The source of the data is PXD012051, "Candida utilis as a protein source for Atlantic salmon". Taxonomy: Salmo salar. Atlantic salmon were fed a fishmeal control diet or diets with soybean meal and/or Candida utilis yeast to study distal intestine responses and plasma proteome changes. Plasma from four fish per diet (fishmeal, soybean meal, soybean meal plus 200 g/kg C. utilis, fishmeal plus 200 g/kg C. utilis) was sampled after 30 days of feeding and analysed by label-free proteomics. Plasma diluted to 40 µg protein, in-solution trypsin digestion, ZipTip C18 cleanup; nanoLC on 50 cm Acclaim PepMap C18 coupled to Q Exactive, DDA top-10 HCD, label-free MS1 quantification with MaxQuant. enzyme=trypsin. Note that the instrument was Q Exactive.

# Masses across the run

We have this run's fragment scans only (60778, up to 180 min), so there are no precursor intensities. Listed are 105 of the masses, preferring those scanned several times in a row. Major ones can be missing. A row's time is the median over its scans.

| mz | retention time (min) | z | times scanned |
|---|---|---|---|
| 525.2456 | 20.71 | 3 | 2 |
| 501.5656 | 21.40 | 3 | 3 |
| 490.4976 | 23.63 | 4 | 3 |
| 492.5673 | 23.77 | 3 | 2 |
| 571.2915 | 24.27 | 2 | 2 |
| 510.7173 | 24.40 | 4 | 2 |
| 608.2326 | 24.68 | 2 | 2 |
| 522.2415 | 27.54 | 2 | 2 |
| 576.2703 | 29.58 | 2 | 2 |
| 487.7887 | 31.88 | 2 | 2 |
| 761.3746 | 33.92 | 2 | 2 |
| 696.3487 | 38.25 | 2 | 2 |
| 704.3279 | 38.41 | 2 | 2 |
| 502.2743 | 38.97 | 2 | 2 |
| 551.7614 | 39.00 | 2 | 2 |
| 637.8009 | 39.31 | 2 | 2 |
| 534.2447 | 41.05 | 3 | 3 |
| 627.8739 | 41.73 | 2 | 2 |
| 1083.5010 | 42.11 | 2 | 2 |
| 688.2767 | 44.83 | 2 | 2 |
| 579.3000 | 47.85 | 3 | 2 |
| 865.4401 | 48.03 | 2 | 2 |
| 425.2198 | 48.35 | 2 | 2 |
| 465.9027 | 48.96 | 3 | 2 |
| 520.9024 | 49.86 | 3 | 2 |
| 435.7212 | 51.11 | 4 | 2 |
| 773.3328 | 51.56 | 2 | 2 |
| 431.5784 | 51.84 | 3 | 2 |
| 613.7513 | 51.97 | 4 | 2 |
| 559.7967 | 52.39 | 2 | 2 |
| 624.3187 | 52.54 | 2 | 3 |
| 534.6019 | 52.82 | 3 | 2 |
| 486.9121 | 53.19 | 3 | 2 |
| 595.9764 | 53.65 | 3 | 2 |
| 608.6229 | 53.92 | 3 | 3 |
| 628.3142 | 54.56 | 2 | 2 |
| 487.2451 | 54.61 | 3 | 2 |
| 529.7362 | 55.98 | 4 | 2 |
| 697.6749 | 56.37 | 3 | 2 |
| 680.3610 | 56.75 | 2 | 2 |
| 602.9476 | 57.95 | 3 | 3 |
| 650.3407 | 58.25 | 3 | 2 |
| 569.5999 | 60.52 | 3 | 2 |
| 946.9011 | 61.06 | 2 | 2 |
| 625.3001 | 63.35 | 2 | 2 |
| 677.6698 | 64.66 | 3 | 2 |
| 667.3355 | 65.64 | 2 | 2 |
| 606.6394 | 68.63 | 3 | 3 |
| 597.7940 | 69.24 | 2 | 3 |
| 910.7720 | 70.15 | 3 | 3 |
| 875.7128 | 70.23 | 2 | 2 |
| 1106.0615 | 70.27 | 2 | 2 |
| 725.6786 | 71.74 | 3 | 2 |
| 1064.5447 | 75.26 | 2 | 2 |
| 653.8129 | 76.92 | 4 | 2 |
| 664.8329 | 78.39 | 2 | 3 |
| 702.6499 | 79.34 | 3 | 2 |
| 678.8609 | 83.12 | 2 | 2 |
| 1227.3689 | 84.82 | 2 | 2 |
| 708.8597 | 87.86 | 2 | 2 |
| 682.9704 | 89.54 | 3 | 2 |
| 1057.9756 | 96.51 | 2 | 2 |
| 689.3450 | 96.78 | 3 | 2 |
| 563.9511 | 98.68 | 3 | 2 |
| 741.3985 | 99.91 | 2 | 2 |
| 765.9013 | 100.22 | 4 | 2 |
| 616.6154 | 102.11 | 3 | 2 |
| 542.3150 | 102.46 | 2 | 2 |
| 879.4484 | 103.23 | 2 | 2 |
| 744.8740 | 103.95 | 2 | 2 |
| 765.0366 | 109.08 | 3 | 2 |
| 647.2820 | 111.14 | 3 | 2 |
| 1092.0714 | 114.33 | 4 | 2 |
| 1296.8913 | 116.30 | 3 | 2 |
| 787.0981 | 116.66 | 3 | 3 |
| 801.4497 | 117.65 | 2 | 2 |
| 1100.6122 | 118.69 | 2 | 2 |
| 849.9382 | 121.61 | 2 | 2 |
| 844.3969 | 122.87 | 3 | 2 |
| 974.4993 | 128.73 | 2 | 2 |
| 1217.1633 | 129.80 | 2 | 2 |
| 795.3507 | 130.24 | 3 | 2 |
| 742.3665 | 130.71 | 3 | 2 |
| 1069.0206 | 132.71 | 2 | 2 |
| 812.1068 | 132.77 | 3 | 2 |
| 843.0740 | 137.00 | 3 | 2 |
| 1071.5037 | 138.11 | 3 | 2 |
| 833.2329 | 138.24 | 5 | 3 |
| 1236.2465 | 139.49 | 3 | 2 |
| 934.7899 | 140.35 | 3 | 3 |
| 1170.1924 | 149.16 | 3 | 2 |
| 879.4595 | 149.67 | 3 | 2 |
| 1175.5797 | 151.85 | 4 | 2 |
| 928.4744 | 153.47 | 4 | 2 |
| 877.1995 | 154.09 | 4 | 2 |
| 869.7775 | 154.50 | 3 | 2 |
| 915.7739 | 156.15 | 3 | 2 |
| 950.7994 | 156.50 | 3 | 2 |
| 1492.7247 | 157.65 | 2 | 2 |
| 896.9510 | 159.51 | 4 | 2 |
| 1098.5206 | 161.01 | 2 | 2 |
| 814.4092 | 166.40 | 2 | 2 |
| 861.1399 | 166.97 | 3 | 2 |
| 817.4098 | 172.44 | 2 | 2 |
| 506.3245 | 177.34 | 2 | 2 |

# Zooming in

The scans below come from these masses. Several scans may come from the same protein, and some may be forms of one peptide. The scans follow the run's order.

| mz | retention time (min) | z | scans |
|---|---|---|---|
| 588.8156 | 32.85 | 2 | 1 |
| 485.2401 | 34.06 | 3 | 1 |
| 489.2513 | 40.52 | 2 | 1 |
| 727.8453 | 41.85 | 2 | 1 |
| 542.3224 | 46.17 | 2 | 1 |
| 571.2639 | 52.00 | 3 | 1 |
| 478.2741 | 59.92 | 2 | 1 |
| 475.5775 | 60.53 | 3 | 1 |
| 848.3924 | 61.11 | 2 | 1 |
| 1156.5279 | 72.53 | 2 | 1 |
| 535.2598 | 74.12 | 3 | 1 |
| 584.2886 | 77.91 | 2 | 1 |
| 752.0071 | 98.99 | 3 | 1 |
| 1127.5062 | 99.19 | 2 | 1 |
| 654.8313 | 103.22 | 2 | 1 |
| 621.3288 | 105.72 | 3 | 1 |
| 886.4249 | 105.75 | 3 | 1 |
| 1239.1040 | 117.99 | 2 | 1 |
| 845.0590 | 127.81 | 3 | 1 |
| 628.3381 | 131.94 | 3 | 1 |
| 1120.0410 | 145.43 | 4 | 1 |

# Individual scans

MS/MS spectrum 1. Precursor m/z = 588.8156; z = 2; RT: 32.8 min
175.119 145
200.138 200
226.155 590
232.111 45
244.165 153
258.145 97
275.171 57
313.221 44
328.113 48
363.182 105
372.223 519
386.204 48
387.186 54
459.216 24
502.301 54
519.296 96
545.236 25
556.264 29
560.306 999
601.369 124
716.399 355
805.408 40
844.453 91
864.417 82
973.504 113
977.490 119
Proposed peptides:
1. AKIDETFPKQ | almost certain, 99%
Ion assignments: y2 275.171, y3 372.223, y4 519.296, y7 864.417, y8 977.490, b2 200.138, b3 313.221, b7 805.408, y2-NH3 258.145

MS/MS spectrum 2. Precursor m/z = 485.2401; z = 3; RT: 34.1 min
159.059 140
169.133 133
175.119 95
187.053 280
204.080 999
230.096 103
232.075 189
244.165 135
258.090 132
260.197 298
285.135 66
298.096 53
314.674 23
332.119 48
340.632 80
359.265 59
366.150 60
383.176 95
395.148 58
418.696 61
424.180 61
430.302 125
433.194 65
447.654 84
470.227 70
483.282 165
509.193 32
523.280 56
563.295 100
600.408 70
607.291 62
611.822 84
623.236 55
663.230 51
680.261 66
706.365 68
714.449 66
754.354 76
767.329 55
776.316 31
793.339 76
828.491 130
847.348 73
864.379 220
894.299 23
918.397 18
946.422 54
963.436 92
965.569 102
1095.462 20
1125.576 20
Proposed peptides:
1. C(+57.02)APC(+57.02)HNNGLAVLK | almost certain, 99%
Ion assignments: y2 260.197, y3 359.265, y4 430.302, y6 600.408, y7 714.449, y8 828.491, y9^2 483.282, y10 1125.576, y10^2 563.295, y11^2 611.822, b2 232.075, b8-NH3 894.299, b8-NH3^2 447.654, a2 204.080, PC(+57.02)-CO internal 230.096, PC(+57.02) internal 258.090, C(+57.02)H internal 298.096, HNN internal 366.150, PC(+57.02)H internal 395.148, PC(+57.02)HN internal 509.193, PC(+57.02)HNN internal 623.236, PC(+57.02)HNNG internal 680.261

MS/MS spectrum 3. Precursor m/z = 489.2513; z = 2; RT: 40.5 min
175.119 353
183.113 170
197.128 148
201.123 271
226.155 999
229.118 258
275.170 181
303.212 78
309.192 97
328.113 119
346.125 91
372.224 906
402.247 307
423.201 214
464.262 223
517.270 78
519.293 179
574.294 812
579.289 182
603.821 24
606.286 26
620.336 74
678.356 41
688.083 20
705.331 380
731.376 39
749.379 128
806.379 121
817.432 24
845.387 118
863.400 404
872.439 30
Relative to scan 1, this peptide measures about 199.13 Da lighter. The peaks in common include that scan's y2, y3 and y4.
Proposed peptides:
1. IDETFPKQ | almost certain, 99%
Ion assignments: y2 275.170, y3 372.224, y4 519.293, y5 620.336, y6 749.379, b2 229.118, y6-H2O 731.376, a2 201.123, DET-H2O internal 328.113, DET internal 346.125

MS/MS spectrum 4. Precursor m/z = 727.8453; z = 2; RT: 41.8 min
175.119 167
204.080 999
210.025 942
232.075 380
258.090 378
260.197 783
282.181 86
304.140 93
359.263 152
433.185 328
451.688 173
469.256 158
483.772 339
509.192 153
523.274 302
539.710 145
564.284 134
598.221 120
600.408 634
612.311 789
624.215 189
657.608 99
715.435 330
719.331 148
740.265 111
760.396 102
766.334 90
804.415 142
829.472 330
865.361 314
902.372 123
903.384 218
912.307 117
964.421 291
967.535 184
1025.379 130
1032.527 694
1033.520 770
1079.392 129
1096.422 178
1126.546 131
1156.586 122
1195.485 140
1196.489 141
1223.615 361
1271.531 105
Relative to scan 2, this peptide measures about 0.98 Da heavier. Recurring here: scan 2's b2, y2, y3 and y6. Moved by the same mass, divided by the ion's charge: scan 2's y7 to 715.435, y8 to 829.472, y9^2 to 483.772, y10 to 1126.546, y11^2 to 612.311.
Proposed peptides:
1. C(+57.02)APC(+57.02)HNN(+0.98)GLAVLK | almost certain, 99%
Ion assignments: y2 260.197, y3 359.263, y6 600.408, y7 715.435, y8 829.472, y9^2 483.772, y10 1126.546, y11 1223.615, y11^2 612.311, b2 232.075, b6 740.265, b8 912.307, b9 1025.379, b10 1096.422, b11 1195.485, b10-NH3 1079.392, b10-H2O^2 539.710, a2 204.080, prec-NH3^2 719.331, PC(+57.02) internal 258.090, PC(+57.02)HN internal 509.192, PC(+57.02)HNN(+0.98) internal 624.215, b11 M+1 1196.489

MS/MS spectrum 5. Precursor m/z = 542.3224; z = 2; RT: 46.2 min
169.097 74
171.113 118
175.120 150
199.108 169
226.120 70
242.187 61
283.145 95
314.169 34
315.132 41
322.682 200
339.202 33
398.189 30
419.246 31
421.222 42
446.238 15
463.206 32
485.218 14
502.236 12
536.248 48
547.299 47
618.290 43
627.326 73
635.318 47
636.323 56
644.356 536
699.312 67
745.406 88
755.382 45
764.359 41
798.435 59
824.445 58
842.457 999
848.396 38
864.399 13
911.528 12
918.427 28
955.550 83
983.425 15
Proposed peptides:
1. KLPTPQLMR | almost certain, 99%
Ion assignments: y1 175.120, y3 419.246, y4 547.299, y5 644.356, y5^2 322.682, y6 745.406, y7 842.457, y8 955.550, b2 242.187, y5-NH3 627.326, y5-NH3^2 314.169, y7-H2O 824.445, PT-CO internal 171.113, PT internal 199.108, PQ internal 226.120, PQL internal 339.202

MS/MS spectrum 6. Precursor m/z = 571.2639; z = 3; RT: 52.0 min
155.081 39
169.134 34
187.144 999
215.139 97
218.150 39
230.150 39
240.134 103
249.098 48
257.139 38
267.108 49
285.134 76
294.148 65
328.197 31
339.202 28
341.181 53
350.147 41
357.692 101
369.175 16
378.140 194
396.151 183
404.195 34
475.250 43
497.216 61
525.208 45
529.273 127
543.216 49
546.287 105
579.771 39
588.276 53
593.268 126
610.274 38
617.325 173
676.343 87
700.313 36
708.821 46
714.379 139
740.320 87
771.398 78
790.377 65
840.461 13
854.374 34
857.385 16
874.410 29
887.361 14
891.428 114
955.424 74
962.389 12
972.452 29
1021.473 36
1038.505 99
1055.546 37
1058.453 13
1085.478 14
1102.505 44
Proposed peptides:
1. TIEEHFTNFGNQM(+15.99)K | almost certain, 99%
Ion assignments: y2 294.148, y5 593.268, y7 854.374, y8 955.424, y9 1102.505, b2 215.139, b5 610.274, b8 972.452, y2-CH4SO 230.150, y3-H2O 404.195, y5-CH4SO 529.273, y6-CH4SO 676.343, y7-CH4SO 790.377, y8-CH4SO 891.428, y9-NH3 1085.478, y12-H2O^2 740.320, b10-H2O^2 579.771, a2 187.144, EEH-H2O internal 378.140, EEH internal 396.151, EEHF internal 543.216
Looks chimeric with: EKVGPLTNDFKGQVGPAAEQAK (4+, m/z 571.80): y2 218.150, y4 475.250, y5 546.287, y6 617.325, y7 714.379, y8 771.398, y11 1055.546

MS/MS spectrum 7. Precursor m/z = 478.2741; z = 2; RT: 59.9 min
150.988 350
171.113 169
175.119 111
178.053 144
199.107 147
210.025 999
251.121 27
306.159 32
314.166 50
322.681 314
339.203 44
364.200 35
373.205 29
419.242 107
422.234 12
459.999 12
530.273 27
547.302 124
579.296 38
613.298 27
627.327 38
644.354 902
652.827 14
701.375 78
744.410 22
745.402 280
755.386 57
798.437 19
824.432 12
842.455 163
Compared with scan 5, this peptide measures about 128.10 Da lighter. The peaks in common include that scan's y1, y3, y4, y5, y5^2, y6 and y7.
Proposed peptides:
1. LPTPQLMR | almost certain, 99%
Ion assignments: y1 175.119, y2 306.159, y3 419.242, y4 547.302, y5 644.354, y5^2 322.681, y6 745.402, y6^2 373.205, y7 842.455, y4-NH3 530.273, y5-NH3 627.327, y5-NH3^2 314.166, y6-H2O^2 364.200, PT-CO internal 171.113, PT internal 199.107, PQL internal 339.203

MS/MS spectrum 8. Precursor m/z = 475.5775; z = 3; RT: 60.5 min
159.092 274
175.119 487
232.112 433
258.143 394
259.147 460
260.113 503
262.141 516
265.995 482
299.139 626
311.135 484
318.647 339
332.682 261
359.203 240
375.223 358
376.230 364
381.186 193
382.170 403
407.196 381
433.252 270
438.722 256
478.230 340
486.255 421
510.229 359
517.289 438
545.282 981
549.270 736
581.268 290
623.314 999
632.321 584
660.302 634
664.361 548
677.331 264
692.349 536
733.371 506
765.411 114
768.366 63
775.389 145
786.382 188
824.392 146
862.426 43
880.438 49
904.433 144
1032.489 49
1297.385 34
Proposed peptides:
1. TRTWFTEQLDK | almost certain, 99%
Ion assignments: y2 262.141, y3 375.223, y5 632.321, y6 733.371, y7 880.438, b3 359.203, b4 545.282, b5 692.349, y4-NH3 486.255, y7-H2O 862.426, b6-H2O 775.389, b7-H2O 904.433, b8-H2O 1032.489, a4 517.289, imm W 159.092

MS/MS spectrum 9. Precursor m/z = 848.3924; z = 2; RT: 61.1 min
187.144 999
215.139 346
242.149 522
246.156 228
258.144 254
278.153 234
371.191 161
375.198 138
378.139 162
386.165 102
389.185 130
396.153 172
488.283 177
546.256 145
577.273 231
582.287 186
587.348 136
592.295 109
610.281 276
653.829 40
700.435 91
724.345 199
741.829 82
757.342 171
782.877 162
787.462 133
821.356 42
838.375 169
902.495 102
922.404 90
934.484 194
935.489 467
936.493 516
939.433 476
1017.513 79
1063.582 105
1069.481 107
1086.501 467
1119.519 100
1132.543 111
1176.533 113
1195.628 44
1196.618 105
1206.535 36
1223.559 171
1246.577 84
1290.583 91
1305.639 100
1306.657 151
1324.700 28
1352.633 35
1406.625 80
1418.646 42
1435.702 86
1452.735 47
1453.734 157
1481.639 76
Compared with scan 6, this peptide measures about 16.00 Da lighter. The peaks in common include scan 6's b2 and b5. Moved by the same mass: that scan's y2 to 278.153, y5 to 577.273, y7 to 838.375, y8 to 939.433, y9 to 1086.501.
Proposed peptides:
1. TIEEHFTNFGNQMK | almost certain, 99%
Ion assignments: y2 278.153, y5 577.273, y6 724.345, y7 838.375, y8 939.433, y9 1086.501, y10 1223.559, y12 1481.639, b2 215.139, b5 610.281, b6 757.342, b9 1119.519, b10 1176.533, b11 1290.583, b12 1418.646, y3-NH3 389.185, y7-NH3 821.356, y8-NH3 922.404, y9-NH3 1069.481, y10-NH3 1206.535, a2 187.144, a5 582.287, EEH-H2O internal 378.139, EEH internal 396.153

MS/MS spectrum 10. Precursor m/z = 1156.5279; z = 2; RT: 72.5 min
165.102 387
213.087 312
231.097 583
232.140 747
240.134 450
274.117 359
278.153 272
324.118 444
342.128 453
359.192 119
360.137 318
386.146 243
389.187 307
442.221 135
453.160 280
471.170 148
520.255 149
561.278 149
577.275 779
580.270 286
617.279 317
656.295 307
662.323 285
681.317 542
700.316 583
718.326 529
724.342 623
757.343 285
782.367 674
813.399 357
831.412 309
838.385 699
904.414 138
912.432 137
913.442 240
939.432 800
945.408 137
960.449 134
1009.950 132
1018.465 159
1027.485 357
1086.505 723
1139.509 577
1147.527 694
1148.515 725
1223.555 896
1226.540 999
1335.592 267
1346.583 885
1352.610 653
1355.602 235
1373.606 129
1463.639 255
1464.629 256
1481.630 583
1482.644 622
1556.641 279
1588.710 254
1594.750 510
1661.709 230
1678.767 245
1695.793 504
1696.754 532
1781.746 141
Relative to scan 9, the neutral mass is about 616.27 Da heavier. Shared peaks include that scan's y2, y5, y6, y7, y8, y9, y10 and y12. Moved by the same mass: that scan's b2 to 831.412 (b7 here), b5 to 1226.540 (b10 here), b6 to 1373.606 (b11 here).
Proposed peptides:
1. EETEKTIEEHFTNFGNQMK | almost certain, 99%
Ion assignments: y2 278.153, y4 520.255, y5 577.275, y6 724.342, y7 838.385, y8 939.432, y9 1086.505, y10 1223.555, y11 1352.610, y12 1481.630, y13 1594.750, y14 1695.793, y15^2 912.432, y17^2 1027.485, b3 360.137, b5 617.279, b6 718.326, b7 831.412, b8 960.449, b10 1226.540, b11 1373.606, b13 1588.710, y3-NH3 389.187, y11-NH3 1335.592, y12-H2O 1463.639, y12-NH3 1464.629, y14-NH3 1678.767, y17-H2O^2 1018.465, b3-H2O 342.128, b4-H2O 471.170, b6-H2O 700.316, b7-H2O 813.399, b11-H2O 1355.602, b16-NH3^2 945.408, a2 231.097, prec-H2O^2 1147.527, TEK internal 359.192, y12 M+1 1482.644

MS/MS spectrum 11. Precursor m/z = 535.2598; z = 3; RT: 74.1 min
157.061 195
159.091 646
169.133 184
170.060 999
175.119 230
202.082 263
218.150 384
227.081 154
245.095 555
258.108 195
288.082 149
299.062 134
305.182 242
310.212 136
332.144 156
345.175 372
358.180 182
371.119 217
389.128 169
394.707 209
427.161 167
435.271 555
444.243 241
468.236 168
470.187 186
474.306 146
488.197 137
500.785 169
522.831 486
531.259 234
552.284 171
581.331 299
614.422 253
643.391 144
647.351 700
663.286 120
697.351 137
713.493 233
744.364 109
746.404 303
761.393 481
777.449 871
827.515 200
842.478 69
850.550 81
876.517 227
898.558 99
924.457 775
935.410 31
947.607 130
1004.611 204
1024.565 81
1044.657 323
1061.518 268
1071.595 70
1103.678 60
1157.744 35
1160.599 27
Proposed peptides:
1. WGEAVHYNPDFIR | almost certain, 99%
Ion assignments: y1 175.119, y3 435.271, y5 647.351, y6 761.393, y7 924.457, y8 1061.518, y8^2 531.259, y6-NH3 744.364, GEA internal 258.108, imm W 159.091

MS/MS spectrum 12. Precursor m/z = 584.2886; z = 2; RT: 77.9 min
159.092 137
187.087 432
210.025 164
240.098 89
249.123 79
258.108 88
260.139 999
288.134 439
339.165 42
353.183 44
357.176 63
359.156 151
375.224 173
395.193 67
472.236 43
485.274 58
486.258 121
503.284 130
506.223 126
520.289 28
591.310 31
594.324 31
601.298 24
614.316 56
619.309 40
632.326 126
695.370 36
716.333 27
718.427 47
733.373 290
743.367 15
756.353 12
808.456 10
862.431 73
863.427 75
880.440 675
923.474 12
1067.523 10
Relative to scan 8, the neutral mass is about 257.15 Da lighter. The peaks in common include scan 8's y3, y5, y6 and y7. Shifted by that mass: scan 8's b4 to 288.134 (b2 here).
Proposed peptides:
1. TWFTEQLDK | almost certain, 99%
Ion assignments: y3 375.224, y4 503.284, y5 632.326, y6 733.373, y7 880.440, b2 288.134, y4-H2O 485.274, y4-NH3 486.258, y5-H2O 614.316, y7-H2O 862.431, a2 260.139, EQ-H2O internal 240.098, FT internal 249.123, EQ internal 258.108, QLD internal 357.176, TEQ internal 359.156, FTEQ internal 506.223, imm W 159.092, y7-H2O M+1 863.427

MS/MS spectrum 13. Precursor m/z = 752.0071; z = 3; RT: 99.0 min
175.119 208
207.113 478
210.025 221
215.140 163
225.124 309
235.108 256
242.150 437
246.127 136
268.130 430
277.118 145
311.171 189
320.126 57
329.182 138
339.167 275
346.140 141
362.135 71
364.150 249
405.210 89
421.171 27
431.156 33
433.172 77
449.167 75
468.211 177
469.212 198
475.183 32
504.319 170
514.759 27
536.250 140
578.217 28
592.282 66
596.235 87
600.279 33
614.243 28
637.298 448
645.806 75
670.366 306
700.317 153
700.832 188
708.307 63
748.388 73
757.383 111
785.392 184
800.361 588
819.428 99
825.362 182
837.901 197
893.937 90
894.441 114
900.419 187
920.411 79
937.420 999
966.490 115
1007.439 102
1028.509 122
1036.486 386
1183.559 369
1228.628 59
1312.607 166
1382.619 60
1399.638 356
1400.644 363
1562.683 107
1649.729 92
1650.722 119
Proposed peptides:
1. LQSFESYSEFVHYTMTER | almost certain, 99%
Ion assignments: y1 175.119, y3 405.210, y4 536.250, y5 637.298, y6 800.361, y7 937.420, y7^2 469.212, y8 1036.486, y9 1183.559, y9^2 592.282, y10 1312.607, y11 1399.638, y11^2 700.317, y12 1562.683, y13 1649.729, y13^2 825.362, b2 242.150, b3 329.182, b2-NH3 225.124, b3-H2O 311.171, SF-CO internal 207.113, SF internal 235.108, FE internal 277.118, SFE-H2O internal 346.140, MTE internal 362.135, SFE internal 364.150, y11 M+1 1400.644, y13 M+1 1650.722

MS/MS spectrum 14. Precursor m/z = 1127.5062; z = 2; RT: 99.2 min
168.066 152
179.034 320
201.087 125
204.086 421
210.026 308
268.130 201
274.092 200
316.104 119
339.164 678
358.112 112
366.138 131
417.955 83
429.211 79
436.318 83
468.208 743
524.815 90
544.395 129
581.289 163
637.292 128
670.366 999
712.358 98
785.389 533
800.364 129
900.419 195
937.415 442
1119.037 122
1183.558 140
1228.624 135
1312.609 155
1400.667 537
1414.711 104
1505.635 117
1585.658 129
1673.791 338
The same neutral mass as scan 13, in a different charge state and at about the same time. Shared peaks include that scan's y5, y6, y7, y9 and y10.
Proposed peptides:
1. LQSFESYSEFVHYTMTER | highly likely, 90%
Ion assignments: y5 637.292, y6 800.364, y7 937.415, y9 1183.558, y10 1312.609

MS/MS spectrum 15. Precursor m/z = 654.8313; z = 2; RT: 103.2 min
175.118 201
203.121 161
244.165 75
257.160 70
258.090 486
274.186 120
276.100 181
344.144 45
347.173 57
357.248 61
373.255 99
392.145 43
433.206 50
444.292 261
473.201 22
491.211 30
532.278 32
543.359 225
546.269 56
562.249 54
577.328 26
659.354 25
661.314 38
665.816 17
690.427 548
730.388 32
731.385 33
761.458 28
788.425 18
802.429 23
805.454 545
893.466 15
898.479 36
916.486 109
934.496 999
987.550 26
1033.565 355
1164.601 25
Proposed peptides:
1. GSMVEDFVAVVR | highly likely, 90%
Ion assignments: y1 175.118, y2 274.186, y3 373.255, y4 444.292, y5 543.359, y6 690.427, y7 805.454, y8 934.496, y9 1033.565, y10 1164.601, b3 276.100, y2-NH3 257.160, y7-NH3 788.425, y8-H2O 916.486, b3-H2O 258.090, VED internal 344.144, EDF internal 392.145, DFVA internal 433.206, VEDF internal 491.211

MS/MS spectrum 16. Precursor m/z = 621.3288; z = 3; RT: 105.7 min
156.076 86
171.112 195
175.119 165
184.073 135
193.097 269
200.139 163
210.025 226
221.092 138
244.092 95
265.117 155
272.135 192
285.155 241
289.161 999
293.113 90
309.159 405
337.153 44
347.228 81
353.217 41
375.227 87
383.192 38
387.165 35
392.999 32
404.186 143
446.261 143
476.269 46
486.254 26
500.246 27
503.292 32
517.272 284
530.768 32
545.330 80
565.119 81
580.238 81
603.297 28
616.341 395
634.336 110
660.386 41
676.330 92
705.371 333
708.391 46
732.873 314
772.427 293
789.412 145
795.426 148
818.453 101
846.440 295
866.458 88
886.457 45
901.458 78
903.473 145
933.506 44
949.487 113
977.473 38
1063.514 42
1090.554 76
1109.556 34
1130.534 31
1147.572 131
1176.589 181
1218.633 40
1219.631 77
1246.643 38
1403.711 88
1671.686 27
Proposed peptides:
1. GINILNSNLEGVVIDNR with a sodium ion in place of a proton (+21.982 Da); the site is not settled | highly likely, 90%
Ion assignments: y1 175.119, y2 289.161, y3 404.186, y4 517.272, y5 616.341, y7 772.427, y12^2 676.330, y13^2 732.873, y14^2 789.412, y15^2 846.440, b2 171.112, b3 285.155, b10 1090.554, b11 1147.572, b12 1246.643, y2-NH3 272.135, y3-NH3 387.165, y4-NH3 500.246, b11-NH3 1130.534, LE(+21.98) internal 265.117

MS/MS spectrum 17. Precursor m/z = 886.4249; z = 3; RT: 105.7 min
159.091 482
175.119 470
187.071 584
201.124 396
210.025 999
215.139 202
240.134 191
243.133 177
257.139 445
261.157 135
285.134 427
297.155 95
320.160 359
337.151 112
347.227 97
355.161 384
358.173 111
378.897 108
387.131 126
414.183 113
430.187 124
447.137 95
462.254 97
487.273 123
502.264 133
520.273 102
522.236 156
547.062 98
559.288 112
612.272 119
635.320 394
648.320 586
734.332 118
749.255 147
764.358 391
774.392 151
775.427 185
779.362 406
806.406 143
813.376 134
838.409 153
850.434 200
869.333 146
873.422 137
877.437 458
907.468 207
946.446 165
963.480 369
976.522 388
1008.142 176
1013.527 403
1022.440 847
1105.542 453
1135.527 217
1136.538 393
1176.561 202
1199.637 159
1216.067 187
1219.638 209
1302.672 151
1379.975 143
Proposed peptides:
1. GVYVTVGVEGGGC(+57.02)DGLLNEMGEDTVK picked at isotope +2 | highly likely, 90%
Ion assignments: y3 347.227, y4 462.254, y6 648.320, y7 779.362, y9 1022.440, y10 1135.527, b3 320.160, b5 520.273, b8 775.427, b5-H2O 502.264, y10 M+1 1136.538

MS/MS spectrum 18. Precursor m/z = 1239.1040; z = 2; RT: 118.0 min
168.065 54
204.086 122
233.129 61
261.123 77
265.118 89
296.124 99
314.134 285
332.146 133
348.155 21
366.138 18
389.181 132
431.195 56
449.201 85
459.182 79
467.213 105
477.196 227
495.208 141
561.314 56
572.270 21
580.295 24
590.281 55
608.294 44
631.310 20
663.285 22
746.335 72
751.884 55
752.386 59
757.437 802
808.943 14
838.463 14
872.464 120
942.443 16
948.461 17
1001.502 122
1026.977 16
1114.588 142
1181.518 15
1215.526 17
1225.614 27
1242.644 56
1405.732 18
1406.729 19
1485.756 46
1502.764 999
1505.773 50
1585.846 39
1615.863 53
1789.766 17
Proposed peptides: none found

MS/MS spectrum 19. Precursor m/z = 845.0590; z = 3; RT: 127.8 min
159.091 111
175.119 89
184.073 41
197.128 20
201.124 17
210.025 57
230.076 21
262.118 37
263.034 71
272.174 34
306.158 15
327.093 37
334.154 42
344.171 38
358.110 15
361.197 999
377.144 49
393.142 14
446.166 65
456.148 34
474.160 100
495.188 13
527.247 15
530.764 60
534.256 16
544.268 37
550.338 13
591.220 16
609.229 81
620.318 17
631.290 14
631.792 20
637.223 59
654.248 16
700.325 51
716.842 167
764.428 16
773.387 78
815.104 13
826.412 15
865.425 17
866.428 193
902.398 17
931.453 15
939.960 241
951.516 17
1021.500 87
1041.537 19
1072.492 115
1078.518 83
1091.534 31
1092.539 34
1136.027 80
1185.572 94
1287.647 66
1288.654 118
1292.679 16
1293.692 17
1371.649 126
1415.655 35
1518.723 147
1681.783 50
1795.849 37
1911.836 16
Proposed peptides: unidentified

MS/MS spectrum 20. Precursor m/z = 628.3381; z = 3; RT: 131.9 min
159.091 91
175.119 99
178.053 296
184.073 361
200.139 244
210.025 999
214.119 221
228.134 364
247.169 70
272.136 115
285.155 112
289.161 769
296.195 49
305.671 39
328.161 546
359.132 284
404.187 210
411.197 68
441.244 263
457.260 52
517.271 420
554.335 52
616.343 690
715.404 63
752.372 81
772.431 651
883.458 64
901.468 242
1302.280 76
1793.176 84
Relative to scan 16, the neutral mass is about 21.03 Da heavier. The peaks in common include that scan's y1, y2, y3, y4, y5 and y7.
Proposed peptides:
1. (+43.01)-GINILNSNLEGVVIDNR | highly likely, 85%
Ion assignments: y1 175.119, y2 289.161, y3 404.187, y4 517.271, y5 616.343, y6 715.404, y7 772.431, y8 901.468, b2 214.119, b3 328.161, b4 441.244, b5 554.335, y2-NH3 272.136, y8-H2O 883.458, IN-CO internal 200.139, IN internal 228.134

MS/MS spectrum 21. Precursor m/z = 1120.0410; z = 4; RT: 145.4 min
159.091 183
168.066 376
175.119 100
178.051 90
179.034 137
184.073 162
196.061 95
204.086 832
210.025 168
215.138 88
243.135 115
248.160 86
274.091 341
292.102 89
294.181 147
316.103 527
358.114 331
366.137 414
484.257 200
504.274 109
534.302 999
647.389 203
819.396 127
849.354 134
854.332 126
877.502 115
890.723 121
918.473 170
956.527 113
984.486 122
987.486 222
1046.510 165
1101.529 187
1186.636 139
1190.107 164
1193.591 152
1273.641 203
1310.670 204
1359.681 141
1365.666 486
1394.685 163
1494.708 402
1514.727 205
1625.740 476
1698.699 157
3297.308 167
Proposed peptides: unidentified

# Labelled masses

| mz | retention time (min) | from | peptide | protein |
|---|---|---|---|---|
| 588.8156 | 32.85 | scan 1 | AKIDETFPKQ | apoc1 |
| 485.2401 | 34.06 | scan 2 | C(+57.02)APC(+57.02)HNNGLAVLK | c8b |
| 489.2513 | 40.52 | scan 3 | IDETFPKQ | apoc1 |
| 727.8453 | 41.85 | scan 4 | C(+57.02)APC(+57.02)HNN(+0.98)GLAVLK | c8b |
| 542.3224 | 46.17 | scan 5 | KLPTPQLMR | c8b |
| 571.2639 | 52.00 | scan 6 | TIEEHFTNFGNQM(+15.99)K | apoc1 |
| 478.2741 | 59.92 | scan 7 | LPTPQLMR | c8b |
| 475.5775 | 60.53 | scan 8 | TRTWFTEQLDK | apoc1 |
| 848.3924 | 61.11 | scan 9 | TIEEHFTNFGNQMK | apoc1 |
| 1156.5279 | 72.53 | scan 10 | EETEKTIEEHFTNFGNQMK | apoc1 |
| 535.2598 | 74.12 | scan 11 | WGEAVHYNPDFIR | c8b |
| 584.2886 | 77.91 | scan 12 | TWFTEQLDK | apoc1 |
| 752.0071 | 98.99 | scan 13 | LQSFESYSEFVHYTMTER | c8b |
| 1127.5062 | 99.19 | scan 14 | LQSFESYSEFVHYTMTER | c8b |
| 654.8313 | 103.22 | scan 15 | GSMVEDFVAVVR | c8b |
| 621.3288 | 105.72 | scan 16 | GINILNSNLEGVVIDNR, carrying a sodium ion in place of a proton (+21.982 Da) at an undetermined site | c8b |
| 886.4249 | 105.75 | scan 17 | GVYVTVGVEGGGC(+57.02)DGLLNEMGEDTVK picked at isotope +2 | c8b |
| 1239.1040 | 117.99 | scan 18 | no label | - |
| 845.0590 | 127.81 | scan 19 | no label | - |
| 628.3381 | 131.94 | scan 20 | (+43.01)-GINILNSNLEGVVIDNR | c8b |
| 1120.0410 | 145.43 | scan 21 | no label | - |

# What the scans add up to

- Scans 1, 3, 6, 8, 9, 10 and 12: 6 peptides of Apolipoprotein C-I (apoc1, A0A1S3N6L4). These scans cover residues 21-39, 65-75 and 78-87 of its 87 residues.
- Scans 2, 4, 5, 7, 11, 13, 14, 15, 16, 17 and 20: 8 peptides of Complement component C8 beta chain (c8b, A0A1S3R506). These scans cover residues 829-845, 882-899, 1042-1079, 1093-1101, 1103-1115 and 1156-1168 of its 1242 residues.